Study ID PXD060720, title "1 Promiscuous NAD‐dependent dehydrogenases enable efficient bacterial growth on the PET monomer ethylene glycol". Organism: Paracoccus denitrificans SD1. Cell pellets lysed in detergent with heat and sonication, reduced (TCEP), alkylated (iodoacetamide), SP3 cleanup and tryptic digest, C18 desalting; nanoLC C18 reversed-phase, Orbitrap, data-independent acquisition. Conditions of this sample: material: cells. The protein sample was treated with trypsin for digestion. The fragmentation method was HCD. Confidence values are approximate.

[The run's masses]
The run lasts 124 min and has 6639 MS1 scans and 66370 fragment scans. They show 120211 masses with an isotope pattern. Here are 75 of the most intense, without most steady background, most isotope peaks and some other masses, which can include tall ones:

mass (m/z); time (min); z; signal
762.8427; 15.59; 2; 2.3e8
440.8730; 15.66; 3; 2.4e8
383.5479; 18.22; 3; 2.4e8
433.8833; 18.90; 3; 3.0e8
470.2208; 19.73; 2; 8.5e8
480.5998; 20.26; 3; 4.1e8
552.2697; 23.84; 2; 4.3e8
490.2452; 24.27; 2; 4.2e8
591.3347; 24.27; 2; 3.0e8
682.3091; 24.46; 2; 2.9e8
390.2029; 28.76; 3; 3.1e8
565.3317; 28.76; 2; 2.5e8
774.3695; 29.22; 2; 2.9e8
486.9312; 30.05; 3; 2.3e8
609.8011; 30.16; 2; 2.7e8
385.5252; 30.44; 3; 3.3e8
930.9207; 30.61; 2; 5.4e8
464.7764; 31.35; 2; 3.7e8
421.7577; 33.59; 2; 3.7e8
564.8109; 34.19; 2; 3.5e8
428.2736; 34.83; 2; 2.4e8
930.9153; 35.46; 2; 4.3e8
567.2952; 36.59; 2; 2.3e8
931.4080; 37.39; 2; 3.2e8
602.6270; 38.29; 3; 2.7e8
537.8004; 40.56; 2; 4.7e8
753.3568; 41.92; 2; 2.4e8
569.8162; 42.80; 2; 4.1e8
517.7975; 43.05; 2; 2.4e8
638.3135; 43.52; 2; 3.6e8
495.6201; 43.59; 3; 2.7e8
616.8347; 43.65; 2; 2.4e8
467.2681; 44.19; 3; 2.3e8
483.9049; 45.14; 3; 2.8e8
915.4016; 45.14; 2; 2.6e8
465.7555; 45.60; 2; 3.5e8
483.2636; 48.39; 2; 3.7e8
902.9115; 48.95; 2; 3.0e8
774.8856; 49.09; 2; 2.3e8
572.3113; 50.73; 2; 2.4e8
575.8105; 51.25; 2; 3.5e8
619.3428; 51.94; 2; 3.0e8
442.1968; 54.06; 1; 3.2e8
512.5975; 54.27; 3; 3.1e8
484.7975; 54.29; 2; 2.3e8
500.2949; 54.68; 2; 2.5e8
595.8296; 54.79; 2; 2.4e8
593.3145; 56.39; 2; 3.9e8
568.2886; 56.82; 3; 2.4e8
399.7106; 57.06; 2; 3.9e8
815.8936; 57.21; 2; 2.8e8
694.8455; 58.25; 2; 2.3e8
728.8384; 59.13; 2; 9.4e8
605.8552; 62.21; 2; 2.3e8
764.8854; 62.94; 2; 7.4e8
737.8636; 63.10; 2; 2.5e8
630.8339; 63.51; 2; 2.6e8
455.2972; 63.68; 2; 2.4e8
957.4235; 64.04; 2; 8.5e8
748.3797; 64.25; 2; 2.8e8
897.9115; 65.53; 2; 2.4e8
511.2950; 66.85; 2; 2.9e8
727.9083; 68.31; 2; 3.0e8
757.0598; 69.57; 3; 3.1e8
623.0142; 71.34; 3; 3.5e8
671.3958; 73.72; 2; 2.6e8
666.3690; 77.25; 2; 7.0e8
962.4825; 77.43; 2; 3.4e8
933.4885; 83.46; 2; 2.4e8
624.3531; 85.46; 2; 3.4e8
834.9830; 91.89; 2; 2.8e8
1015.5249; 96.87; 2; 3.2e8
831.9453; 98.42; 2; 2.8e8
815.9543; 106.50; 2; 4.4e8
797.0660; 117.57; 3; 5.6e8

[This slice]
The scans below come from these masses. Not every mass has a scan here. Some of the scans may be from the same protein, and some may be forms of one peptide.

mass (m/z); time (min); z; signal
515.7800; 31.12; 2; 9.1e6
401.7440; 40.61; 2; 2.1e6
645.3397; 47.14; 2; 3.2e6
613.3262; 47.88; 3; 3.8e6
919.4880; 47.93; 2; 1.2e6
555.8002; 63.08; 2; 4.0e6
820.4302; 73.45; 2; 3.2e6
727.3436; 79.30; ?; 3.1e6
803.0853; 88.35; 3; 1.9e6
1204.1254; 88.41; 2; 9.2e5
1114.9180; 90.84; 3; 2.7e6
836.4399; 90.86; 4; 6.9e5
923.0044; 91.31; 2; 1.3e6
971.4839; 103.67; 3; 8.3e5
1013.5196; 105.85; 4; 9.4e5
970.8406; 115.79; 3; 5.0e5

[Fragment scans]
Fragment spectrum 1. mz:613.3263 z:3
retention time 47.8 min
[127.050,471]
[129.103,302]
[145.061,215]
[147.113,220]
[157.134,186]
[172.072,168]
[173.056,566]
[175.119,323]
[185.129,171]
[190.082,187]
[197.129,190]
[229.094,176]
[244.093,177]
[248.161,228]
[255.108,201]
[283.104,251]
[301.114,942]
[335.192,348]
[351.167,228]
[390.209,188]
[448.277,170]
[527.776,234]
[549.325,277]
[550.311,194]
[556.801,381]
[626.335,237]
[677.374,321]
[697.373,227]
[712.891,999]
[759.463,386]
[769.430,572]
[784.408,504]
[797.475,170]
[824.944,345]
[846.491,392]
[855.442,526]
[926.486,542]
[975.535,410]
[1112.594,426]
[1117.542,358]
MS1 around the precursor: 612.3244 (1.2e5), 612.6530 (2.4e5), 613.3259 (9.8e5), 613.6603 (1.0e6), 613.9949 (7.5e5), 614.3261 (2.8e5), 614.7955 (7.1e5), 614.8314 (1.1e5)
Annotated peaks: 147.113: y1, 248.161: y2, 335.192: y3, 448.277: y4, 549.325: y5, 759.463: y7, 846.491: y8, 975.535: y9, 1112.594: y10, 556.801: y10^2, 677.374: y12^2, 712.891: y13^2, 769.430: y14^2, 173.056: b2, 301.114: b3, 129.103: y1-H2O, 824.944: y15-NH3^2, 283.104: b3-H2O, 145.061: a2, 157.134: int. IA-CO, 185.129: int. IA, 244.093: int. DQ
Candidate: GDQIAIQHESPITLSTK
Chance of being right: 0.99
Runners-up: none

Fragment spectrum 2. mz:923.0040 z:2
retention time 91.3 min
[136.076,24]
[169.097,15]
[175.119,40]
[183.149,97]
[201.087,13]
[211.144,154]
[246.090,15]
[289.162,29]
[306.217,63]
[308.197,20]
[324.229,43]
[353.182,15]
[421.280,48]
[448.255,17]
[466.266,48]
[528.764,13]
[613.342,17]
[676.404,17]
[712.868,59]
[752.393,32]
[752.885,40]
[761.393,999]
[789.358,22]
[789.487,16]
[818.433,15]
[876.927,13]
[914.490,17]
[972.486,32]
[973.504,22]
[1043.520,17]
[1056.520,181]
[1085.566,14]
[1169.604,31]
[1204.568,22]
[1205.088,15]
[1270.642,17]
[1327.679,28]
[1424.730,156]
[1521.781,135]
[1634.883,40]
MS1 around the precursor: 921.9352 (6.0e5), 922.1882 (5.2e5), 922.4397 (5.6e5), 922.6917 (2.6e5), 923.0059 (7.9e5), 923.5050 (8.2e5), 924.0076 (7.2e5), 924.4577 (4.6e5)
Annotated peaks: 175.119: y1, 289.162: y2, 789.358: y6, 1056.520: y9, 528.764: y9^2, 1169.604: y10, 1270.642: y11, 1327.679: y12, 1424.730: y13, 712.868: y13^2, 1521.781: y14, 761.393: y14^2, 211.144: b2, 324.229: b3, 421.280: b4, 676.404: b7, 789.487: b8, 752.393: y14-H2O^2, 752.885: y14-NH3^2, 306.217: b3-H2O, 183.149: a2, 914.490: precursor-NH3^2, 201.087: int. AE, 308.197: int. PLP, 353.182: int. PPGT, 466.266: int. PPGTL
Candidate: LPLPPGTLPGLWNAENR
Chance of being right: 0.99
Runners-up: none

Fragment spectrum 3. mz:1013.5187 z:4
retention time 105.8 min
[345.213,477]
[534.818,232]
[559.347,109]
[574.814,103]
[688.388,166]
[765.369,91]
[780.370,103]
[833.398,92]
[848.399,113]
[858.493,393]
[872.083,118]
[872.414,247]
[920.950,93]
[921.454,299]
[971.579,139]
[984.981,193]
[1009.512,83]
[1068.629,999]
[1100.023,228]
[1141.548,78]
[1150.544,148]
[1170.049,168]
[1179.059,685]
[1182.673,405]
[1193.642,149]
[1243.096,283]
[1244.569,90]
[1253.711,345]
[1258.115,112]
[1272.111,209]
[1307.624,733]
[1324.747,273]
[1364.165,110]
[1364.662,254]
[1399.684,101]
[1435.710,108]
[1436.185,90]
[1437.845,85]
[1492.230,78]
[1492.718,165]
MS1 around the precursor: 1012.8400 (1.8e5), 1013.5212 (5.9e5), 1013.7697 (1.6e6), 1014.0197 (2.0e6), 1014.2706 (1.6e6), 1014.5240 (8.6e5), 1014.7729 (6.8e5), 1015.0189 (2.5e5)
Annotated peaks: 345.213: y3, 559.347: y5, 688.388: y6, 858.493: y8, 971.579: y9, 1068.629: y10, 534.818: y10^2, 1182.673: y11, 1253.711: y12, 1324.747: y13, 1437.845: y14, 765.369: b6, 921.454: b8, 920.950: b15^2, 984.981: b16^2, 1100.023: b18^2, 1150.544: b19^2, 1179.059: b20^2, 848.399: b21^3, 1307.624: b22^2, 872.083: b22^3, 1364.165: b23^2, 1399.684: b24^2, 1492.230: b26^2, 1141.548: b19-H2O^2, 1170.049: b20-H2O^2, 872.414: b22^3 M+1, 1364.662: b23^2 M+1, 1492.718: b26^2 M+1
Candidate: WAQEHLGVPVVDHWWQTETGWAIAANPIGIETLPTK
Chance of being right: 0.99
Runners-up: none

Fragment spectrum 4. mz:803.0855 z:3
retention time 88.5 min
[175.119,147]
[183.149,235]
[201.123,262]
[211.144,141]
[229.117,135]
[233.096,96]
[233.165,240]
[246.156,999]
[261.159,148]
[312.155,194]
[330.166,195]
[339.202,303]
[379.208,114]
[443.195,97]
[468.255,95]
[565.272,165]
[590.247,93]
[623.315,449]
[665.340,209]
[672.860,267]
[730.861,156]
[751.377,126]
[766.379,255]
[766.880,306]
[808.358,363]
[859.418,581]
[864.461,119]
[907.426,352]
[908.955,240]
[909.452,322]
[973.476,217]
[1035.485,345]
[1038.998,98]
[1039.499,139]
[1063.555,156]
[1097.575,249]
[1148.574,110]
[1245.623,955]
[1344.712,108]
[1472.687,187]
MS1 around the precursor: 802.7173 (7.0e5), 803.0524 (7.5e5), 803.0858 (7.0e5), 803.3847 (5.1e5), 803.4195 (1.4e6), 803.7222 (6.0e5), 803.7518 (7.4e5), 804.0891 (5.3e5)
Annotated peaks: 175.119: y1, 379.208: y3, 565.272: y5, 808.358: y7, 907.426: y8, 1035.485: y9, 1148.574: y10, 1245.623: y11, 261.159: b2, 623.315: b6, 751.377: b7, 864.461: b8, 1063.555: b11, 233.165: a2, 183.149: int. PL-CO, 211.144: int. PL, 339.202: int. PLQ
Candidate: FLAAGYQIAAGVPLQVNEGEGFR
Chance of being right: 0.99
Runners-up: none

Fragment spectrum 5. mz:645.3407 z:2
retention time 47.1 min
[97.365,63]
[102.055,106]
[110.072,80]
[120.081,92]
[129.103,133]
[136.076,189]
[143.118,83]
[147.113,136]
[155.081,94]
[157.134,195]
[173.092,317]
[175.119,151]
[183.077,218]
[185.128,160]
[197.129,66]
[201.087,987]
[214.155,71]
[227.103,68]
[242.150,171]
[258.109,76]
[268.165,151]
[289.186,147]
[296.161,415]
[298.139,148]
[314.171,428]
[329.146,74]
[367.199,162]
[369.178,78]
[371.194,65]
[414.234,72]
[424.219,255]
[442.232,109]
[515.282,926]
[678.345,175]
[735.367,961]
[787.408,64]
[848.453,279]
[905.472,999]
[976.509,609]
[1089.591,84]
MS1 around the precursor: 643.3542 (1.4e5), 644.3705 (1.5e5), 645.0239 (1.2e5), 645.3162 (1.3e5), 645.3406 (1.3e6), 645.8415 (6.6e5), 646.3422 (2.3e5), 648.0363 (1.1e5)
Annotated peaks: 147.113: y1, 289.186: y3, 515.282: y5, 678.345: y6, 735.367: y7, 848.453: y8, 905.472: y9, 976.509: y10, 1089.591: y11, 201.087: b2, 314.171: b3, 442.232: b5, 129.103: y1-H2O, 183.077: b2-H2O, 296.161: b3-H2O, 367.199: b4-H2O, 424.219: b5-H2O, 102.055: a1, 173.092: a2, 414.234: a5, 157.134: int. AL-CO, 185.128: int. AL, 227.103: int. PE, 242.150: int. LAG, 298.139: int. PEA, 369.178: int. PEAA, 136.076: Y immonium
Candidate: EALAGLGYPEAAK
Chance of being right: 0.99
Runners-up: none

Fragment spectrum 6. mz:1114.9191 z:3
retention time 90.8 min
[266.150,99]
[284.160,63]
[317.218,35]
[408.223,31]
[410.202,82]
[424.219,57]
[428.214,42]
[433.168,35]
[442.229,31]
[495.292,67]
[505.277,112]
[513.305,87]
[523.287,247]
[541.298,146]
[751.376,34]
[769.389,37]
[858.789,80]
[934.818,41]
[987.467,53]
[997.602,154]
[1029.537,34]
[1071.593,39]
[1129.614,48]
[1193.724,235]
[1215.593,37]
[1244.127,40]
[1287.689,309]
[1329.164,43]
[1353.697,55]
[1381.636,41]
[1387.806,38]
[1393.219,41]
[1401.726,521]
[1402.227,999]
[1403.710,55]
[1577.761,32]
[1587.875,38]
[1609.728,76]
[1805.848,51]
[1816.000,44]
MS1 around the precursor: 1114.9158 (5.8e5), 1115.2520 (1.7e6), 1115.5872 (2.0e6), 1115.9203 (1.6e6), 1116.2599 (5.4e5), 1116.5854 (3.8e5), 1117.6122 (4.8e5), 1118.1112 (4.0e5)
Annotated peaks: 317.218: y3, 997.602: y11, 1193.724: y13, 1387.806: y15, 1587.875: y17, 1816.000: y19, 1071.593: y22^2, 1287.689: y26^2, 1401.726: y28^2, 442.229: b5, 541.298: b6, 769.389: b8, 424.219: b5-H2O, 523.287: b6-H2O, 751.376: b8-H2O, 513.305: a6, 266.150: int. PSV-H2O, 284.160: int. PSV, 1402.227: y28^2 M+1
Candidate: LGSPSVPMPGYDVQVLDEAGHPVPAGTLGAIAVK
Chance of being right: 0.90
Runners-up: none

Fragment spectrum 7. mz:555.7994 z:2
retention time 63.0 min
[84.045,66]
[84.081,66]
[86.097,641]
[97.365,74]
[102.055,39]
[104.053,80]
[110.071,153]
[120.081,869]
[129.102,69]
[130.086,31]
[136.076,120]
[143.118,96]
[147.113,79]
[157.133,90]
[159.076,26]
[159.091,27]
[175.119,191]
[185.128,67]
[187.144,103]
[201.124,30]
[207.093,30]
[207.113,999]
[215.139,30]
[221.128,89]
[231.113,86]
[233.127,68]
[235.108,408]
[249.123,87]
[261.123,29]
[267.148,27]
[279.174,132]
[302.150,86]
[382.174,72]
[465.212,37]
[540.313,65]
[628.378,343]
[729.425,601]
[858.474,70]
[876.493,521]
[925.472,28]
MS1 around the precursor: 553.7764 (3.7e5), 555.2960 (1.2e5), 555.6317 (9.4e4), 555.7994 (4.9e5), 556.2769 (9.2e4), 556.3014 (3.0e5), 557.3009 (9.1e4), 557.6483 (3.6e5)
Annotated peaks: 175.119: y1, 279.174: y5^2, 628.378: y6, 729.425: y7, 876.493: y8, 235.108: b2, 382.174: b3, 540.313: y5-NH3, 465.212: b4-H2O, 207.113: a2, 157.133: int. AL-CO, 185.128: int. AL, 221.128: int. FT-CO, 231.113: int. FT-H2O, 249.123: int. FT, 86.097: L/I immonium, 120.081: F immonium
Candidate: SFFTAPTALR
Chance of being right: 0.90
Runners-up: SFFTAPTAIR - 0.05

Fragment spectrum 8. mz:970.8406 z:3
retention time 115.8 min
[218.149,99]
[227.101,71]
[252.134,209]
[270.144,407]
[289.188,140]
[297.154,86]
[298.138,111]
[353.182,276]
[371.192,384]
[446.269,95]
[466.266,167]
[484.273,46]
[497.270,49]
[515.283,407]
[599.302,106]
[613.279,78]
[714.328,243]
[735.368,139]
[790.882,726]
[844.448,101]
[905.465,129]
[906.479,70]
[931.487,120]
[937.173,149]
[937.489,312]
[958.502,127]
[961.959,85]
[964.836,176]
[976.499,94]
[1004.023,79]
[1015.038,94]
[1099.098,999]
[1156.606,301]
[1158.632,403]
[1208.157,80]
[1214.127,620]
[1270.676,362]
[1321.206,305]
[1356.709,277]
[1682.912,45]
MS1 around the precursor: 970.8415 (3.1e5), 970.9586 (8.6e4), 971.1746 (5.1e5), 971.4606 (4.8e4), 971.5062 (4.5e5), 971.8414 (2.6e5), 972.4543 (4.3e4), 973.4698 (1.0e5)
Relative to scan 5, this peptide measures about 1620.83 Da heavier. Recurring here: that scan's y3, y5, y7, y9 and y10.
Annotated peaks: 218.149: y2, 289.188: y3, 515.283: y5, 735.368: y7, 905.465: y9, 976.499: y10, 844.448: y16^2, 958.502: y18^2, 1015.038: y19^2, 1099.098: y21^2, 1156.606: y22^2, 1214.127: y23^2, 1270.676: y24^2, 1321.206: y25^2, 1356.709: y26^2, 270.144: b3, 371.192: b4, 484.273: b5, 599.302: b6, 714.328: b7, 497.270: y5-H2O, 252.134: b3-H2O, 353.182: b4-H2O, 466.266: b5-H2O, 964.836: precursor-H2O^3, 227.101: int. PE, 298.138: int. PEA, 613.279: int. PATIDD
Candidate: TPATIDDPAILDEIREALAGLGYPEAAK
Chance of being right: 0.99
Runners-up: none

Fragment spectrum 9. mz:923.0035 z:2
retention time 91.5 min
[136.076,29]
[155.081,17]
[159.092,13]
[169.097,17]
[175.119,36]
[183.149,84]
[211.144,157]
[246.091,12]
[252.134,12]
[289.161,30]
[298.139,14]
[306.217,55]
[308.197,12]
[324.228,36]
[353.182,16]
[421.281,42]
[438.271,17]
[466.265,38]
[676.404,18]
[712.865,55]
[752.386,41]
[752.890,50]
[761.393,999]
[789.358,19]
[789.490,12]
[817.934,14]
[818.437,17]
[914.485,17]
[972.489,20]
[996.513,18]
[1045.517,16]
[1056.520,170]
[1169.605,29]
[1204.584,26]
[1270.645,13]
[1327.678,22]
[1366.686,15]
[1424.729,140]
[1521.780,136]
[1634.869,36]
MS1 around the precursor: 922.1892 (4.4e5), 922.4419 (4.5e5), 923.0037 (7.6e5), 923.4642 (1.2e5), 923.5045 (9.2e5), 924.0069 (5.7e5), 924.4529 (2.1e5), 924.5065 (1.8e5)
Same precursor as scan 2 and at about the same time. Shared peaks include scan 2's y9, y10, y11, y12, y13, y13^2, y14 and y14^2.
Annotated peaks: 175.119: y1, 289.161: y2, 789.358: y6, 1056.520: y9, 1169.605: y10, 1270.645: y11, 1327.678: y12, 1424.729: y13, 712.865: y13^2, 1521.780: y14, 761.393: y14^2, 1634.869: y15, 817.934: y15^2, 211.144: b2, 324.228: b3, 421.281: b4, 676.404: b7, 789.490: b8, 752.386: y14-H2O^2, 306.217: b3-H2O, 183.149: a2, 914.485: precursor-NH3^2, 155.081: int. PG, 252.134: int. PPG, 308.197: int. PLP, 353.182: int. PPGT, 466.265: int. PPGTL, 159.092: W immonium, 752.890: y14-H2O^2 M+1, 818.437: y15^2 M+1
Candidate: LPLPPGTLPGLWNAENR
Chance of being right: 0.99
Runners-up: none

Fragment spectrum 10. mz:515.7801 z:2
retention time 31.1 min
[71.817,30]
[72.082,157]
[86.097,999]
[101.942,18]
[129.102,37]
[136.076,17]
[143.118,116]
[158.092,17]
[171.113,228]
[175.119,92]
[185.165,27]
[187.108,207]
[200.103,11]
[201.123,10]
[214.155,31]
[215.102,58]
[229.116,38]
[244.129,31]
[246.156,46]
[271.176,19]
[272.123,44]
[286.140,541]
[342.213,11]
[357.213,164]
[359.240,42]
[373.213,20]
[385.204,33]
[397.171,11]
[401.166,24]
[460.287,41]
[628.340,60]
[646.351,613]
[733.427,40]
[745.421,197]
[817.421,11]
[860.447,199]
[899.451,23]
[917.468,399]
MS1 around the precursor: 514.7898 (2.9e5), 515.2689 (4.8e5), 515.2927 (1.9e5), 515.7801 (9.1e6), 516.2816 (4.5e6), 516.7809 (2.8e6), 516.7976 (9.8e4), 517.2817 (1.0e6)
Annotated peaks: 175.119: y1, 246.156: y2, 359.240: y3, 460.287: y4, 646.351: y6, 745.421: y7, 373.213: y7^2, 860.447: y8, 917.468: y9, 171.113: b2, 286.140: b3, 385.204: b4, 158.092: y1-NH3, 342.213: y3-NH3, 628.340: y6-H2O, 899.451: y9-H2O, 143.118: a2, 357.213: a4, 187.108: int. DV-CO, 201.123: int. VE-CO, 215.102: int. DV, 229.116: int. VE, 272.123: int. GDV, 401.166: int. GDVE, 72.082: V immonium, 86.097: L/I immonium
Candidate: LGDVEGTLAR
Chance of being right: 0.99
Runners-up: none

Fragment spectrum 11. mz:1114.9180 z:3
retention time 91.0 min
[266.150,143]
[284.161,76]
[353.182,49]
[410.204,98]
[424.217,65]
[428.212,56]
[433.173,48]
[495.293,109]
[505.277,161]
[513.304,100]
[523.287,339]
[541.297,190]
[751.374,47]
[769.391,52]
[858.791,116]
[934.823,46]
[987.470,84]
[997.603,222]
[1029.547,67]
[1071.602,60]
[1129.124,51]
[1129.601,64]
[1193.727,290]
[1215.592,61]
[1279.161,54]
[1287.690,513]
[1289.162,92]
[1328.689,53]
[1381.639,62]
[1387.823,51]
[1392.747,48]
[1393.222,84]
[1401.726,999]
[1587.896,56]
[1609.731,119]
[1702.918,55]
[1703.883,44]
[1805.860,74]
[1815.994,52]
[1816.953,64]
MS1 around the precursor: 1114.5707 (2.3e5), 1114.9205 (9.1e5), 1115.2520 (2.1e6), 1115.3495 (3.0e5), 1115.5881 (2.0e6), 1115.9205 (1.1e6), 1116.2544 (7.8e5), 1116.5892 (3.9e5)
Same precursor as scan 6 and at about the same time. Shared peaks include that scan's y11, y13, y15, y17, y19, y22^2, y26^2 and y28^2.
Annotated peaks: 997.603: y11, 1193.727: y13, 1387.823: y15, 1587.896: y17, 1702.918: y18, 1815.994: y19, 1071.602: y22^2, 1129.124: y23^2, 1287.690: y26^2, 1401.726: y28^2, 541.297: b6, 769.391: b8, 1393.222: b28^2, 1279.161: y26-NH3^2, 1392.747: y28-H2O^2, 424.217: b5-H2O, 523.287: b6-H2O, 751.374: b8-H2O, 513.304: a6, 266.150: int. PSV-H2O, 284.161: int. PSV, 433.173: int. PGYD
Candidate: LGSPSVPMPGYDVQVLDEAGHPVPAGTLGAIAVK
Chance of being right: 0.90
Runners-up: none

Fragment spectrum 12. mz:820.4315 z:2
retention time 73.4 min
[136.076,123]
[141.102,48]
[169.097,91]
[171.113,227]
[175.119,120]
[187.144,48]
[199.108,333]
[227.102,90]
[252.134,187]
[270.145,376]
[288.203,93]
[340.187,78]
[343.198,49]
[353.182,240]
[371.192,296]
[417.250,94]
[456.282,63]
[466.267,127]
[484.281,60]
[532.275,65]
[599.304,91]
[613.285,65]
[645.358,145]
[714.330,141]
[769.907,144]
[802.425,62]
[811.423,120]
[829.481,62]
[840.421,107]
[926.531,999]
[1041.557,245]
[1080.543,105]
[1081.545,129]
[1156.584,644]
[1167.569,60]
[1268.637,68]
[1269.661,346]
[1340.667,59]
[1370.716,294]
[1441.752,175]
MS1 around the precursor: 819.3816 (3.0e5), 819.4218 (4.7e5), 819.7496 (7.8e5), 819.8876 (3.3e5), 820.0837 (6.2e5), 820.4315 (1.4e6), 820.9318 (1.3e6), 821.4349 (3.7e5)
Relative to scan 8, this peptide measures about 1270.65 Da lighter. Recurring here: scan 8's b3, b4, b5, b6 and b7.
Annotated peaks: 175.119: y1, 288.203: y2, 417.250: y3, 532.275: y4, 645.358: y5, 829.481: y7, 926.531: y8, 1041.557: y9, 1156.584: y10, 1269.661: y11, 1370.716: y12, 1441.752: y13, 769.907: y14^2, 199.108: b2, 270.145: b3, 371.192: b4, 484.281: b5, 599.304: b6, 714.330: b7, 252.134: b3-H2O, 353.182: b4-H2O, 466.267: b5-H2O, 171.113: a2, 343.198: a4, 456.282: a5, 811.423: precursor-H2O^2, 141.102: int. PA-CO, 169.097: int. PA, 613.285: int. PATIDD
Candidate: TPATIDDPAILDEIR
Chance of being right: 0.99
Runners-up: none

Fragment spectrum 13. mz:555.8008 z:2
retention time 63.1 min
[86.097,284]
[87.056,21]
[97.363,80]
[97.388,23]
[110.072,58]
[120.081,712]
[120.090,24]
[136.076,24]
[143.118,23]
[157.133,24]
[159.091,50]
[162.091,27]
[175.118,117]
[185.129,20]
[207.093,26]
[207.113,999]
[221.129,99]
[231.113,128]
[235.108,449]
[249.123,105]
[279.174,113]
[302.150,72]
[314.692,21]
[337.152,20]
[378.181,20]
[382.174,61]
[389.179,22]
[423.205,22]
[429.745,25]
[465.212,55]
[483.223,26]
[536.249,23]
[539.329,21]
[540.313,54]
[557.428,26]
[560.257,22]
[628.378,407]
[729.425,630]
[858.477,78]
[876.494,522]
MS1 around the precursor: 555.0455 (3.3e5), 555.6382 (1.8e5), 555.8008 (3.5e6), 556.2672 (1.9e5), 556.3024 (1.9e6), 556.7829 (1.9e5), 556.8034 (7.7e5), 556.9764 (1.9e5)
Same precursor as scan 7 and at about the same time. The peaks in common include scan 7's b2, b3, y1, y5^2, y6, y7 and y8.
Annotated peaks: 175.118: y1, 279.174: y5^2, 628.378: y6, 314.692: y6^2, 729.425: y7, 876.494: y8, 235.108: b2, 382.174: b3, 483.223: b4, 539.329: y5-H2O, 540.313: y5-NH3, 858.477: y8-H2O, 429.745: y8-H2O^2, 465.212: b4-H2O, 536.249: b5-H2O, 207.113: a2, 157.133: int. AL-CO, 185.129: int. AL, 221.129: int. FT-CO, 231.113: int. FT-H2O, 249.123: int. FT, 86.097: L/I immonium, 120.081: F immonium
Candidate: SFFTAPTALR
Chance of being right: 0.90
Runners-up: SFFTAPTAIR - 0.05

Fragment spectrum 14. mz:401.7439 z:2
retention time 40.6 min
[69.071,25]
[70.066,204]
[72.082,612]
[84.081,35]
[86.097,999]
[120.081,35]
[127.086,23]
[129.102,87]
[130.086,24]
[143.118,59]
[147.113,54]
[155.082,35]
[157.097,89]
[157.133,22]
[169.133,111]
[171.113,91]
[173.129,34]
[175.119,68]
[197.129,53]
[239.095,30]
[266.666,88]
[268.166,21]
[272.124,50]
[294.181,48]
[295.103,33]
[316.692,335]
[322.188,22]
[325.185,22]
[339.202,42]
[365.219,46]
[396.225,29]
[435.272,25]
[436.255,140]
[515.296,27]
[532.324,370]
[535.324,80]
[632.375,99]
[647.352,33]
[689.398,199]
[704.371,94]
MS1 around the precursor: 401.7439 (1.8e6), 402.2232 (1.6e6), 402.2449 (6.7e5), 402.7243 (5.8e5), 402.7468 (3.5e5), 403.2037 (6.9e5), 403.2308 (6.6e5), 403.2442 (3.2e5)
Annotated peaks: 147.113: y1, 294.181: y2, 365.219: y3, 436.255: y4, 535.324: y5, 632.375: y6, 316.692: y6^2, 689.398: y7, 171.113: b2, 268.166: b3, 129.102: y1-H2O, 130.086: y1-NH3, 143.118: a2, 127.086: int. GP-CO, 155.082: int. GP, 169.133: int. PV-CO, 197.129: int. PV, 325.185: int. GPVA, 339.202: int. PVAA, 70.066: P immonium, 72.082: V immonium, 84.081: K-NH3 immonium, 86.097: L/I immonium, 120.081: F immonium
Candidate: IGPVAAFK
Chance of being right: 0.99
Runners-up: none
Apparently also in the isolation window: VGDPLFR (2+), giving 157.097: b2, 175.119: y1, 272.124: b3, 322.188: y2, 435.272: y3, 532.324: y4, 647.352: y5, 704.371: y6

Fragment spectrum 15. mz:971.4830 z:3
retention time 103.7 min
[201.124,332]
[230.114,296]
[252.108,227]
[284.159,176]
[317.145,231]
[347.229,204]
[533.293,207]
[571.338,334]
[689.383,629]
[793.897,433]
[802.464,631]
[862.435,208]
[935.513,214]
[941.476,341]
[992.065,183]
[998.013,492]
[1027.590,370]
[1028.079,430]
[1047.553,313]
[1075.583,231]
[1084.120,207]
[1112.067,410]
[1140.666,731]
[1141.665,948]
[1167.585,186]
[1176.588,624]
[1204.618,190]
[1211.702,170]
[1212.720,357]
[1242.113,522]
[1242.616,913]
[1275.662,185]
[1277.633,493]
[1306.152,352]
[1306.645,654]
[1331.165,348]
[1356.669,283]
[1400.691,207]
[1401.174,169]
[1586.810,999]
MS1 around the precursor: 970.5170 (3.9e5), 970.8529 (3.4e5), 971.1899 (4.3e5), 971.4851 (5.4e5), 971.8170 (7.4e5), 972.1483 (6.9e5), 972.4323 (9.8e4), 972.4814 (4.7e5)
Annotated peaks: 347.229: y3, 533.293: y5, 689.383: y7, 802.464: y8, 1075.583: y11, 1204.618: y12, 1275.662: y13, 1586.810: y16, 793.897: y16^2, 862.435: y17^2, 941.476: y19^2, 998.013: y20^2, 1047.553: y21^2, 1112.067: y22^2, 1176.588: y23^2, 1242.113: y24^2, 1277.633: y25^2, 1306.152: y26^2, 1356.669: y27^2, 201.124: b2, 1167.585: y23-H2O^2, 284.159: b3-H2O, 230.114: int. TGA, 317.145: int. STGA, 1242.616: y24^2 M+1, 1306.645: y26^2 M+1
Candidate: LSTGAMEEVLASHPDVAECAVIGVADSLK
Chance of being right: 0.90
Runners-up: none

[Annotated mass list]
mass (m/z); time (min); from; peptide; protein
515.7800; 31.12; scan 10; LGDVEGTLAR; Aminotransferase, class V (A1B1V2)
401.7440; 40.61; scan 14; IGPVAAFK; Propionyl-CoA synthetase (A1B473)
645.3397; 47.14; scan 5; EALAGLGYPEAAK; Propionyl-CoA synthetase (A1B473)
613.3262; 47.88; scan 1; GDQIAIQHESPITLSTK; Propionyl-CoA synthetase (A1B473)
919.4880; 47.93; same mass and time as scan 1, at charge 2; GDQIAIQHESPITLSTK; Propionyl-CoA synthetase (A1B473)
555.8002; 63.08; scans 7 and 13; SFFTAPTALR; Propionyl-CoA synthetase (A1B473)
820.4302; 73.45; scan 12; TPATIDDPAILDEIR; Propionyl-CoA synthetase (A1B473)
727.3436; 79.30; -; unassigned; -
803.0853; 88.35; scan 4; FLAAGYQIAAGVPLQVNEGEGFR; Aminotransferase, class V (A1B1V2)
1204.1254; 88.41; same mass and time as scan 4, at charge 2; FLAAGYQIAAGVPLQVNEGEGFR; Aminotransferase, class V (A1B1V2)
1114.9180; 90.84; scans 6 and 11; LGSPSVPMPGYDVQVLDEAGHPVPAGTLGAIAVK; Propionyl-CoA synthetase (A1B473)
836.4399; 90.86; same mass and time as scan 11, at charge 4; LGSPSVPMPGYDVQVLDEAGHPVPAGTLGAIAVK; Propionyl-CoA synthetase (A1B473)
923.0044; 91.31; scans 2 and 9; LPLPPGTLPGLWNAENR; Propionyl-CoA synthetase (A1B473)
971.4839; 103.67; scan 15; LSTGAMEEVLASHPDVAECAVIGVADSLK; Propionyl-CoA synthetase (A1B473)
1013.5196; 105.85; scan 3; WAQEHLGVPVVDHWWQTETGWAIAANPIGIETLPTK; Propionyl-CoA synthetase (A1B473)
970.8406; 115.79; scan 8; TPATIDDPAILDEIREALAGLGYPEAAK; Propionyl-CoA synthetase (A1B473)

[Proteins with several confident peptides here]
- Scans 1, 2, 3, 5, 6, 7, 8, 9, 11, 12, 13, 14 and 15: 10 peptides of Propionyl-CoA synthetase (Pden_2225, A1B473). These scans cover residues 67-83, 329-338, 375-461, 505-533, 566-573 and 605-632 of its 634 residues.
- Scans 4 and 10: 2 peptides of Aminotransferase, class V (Pden_1395, A1B1V2). These scans cover residues 323-345 and 357-366 of its 375 residues.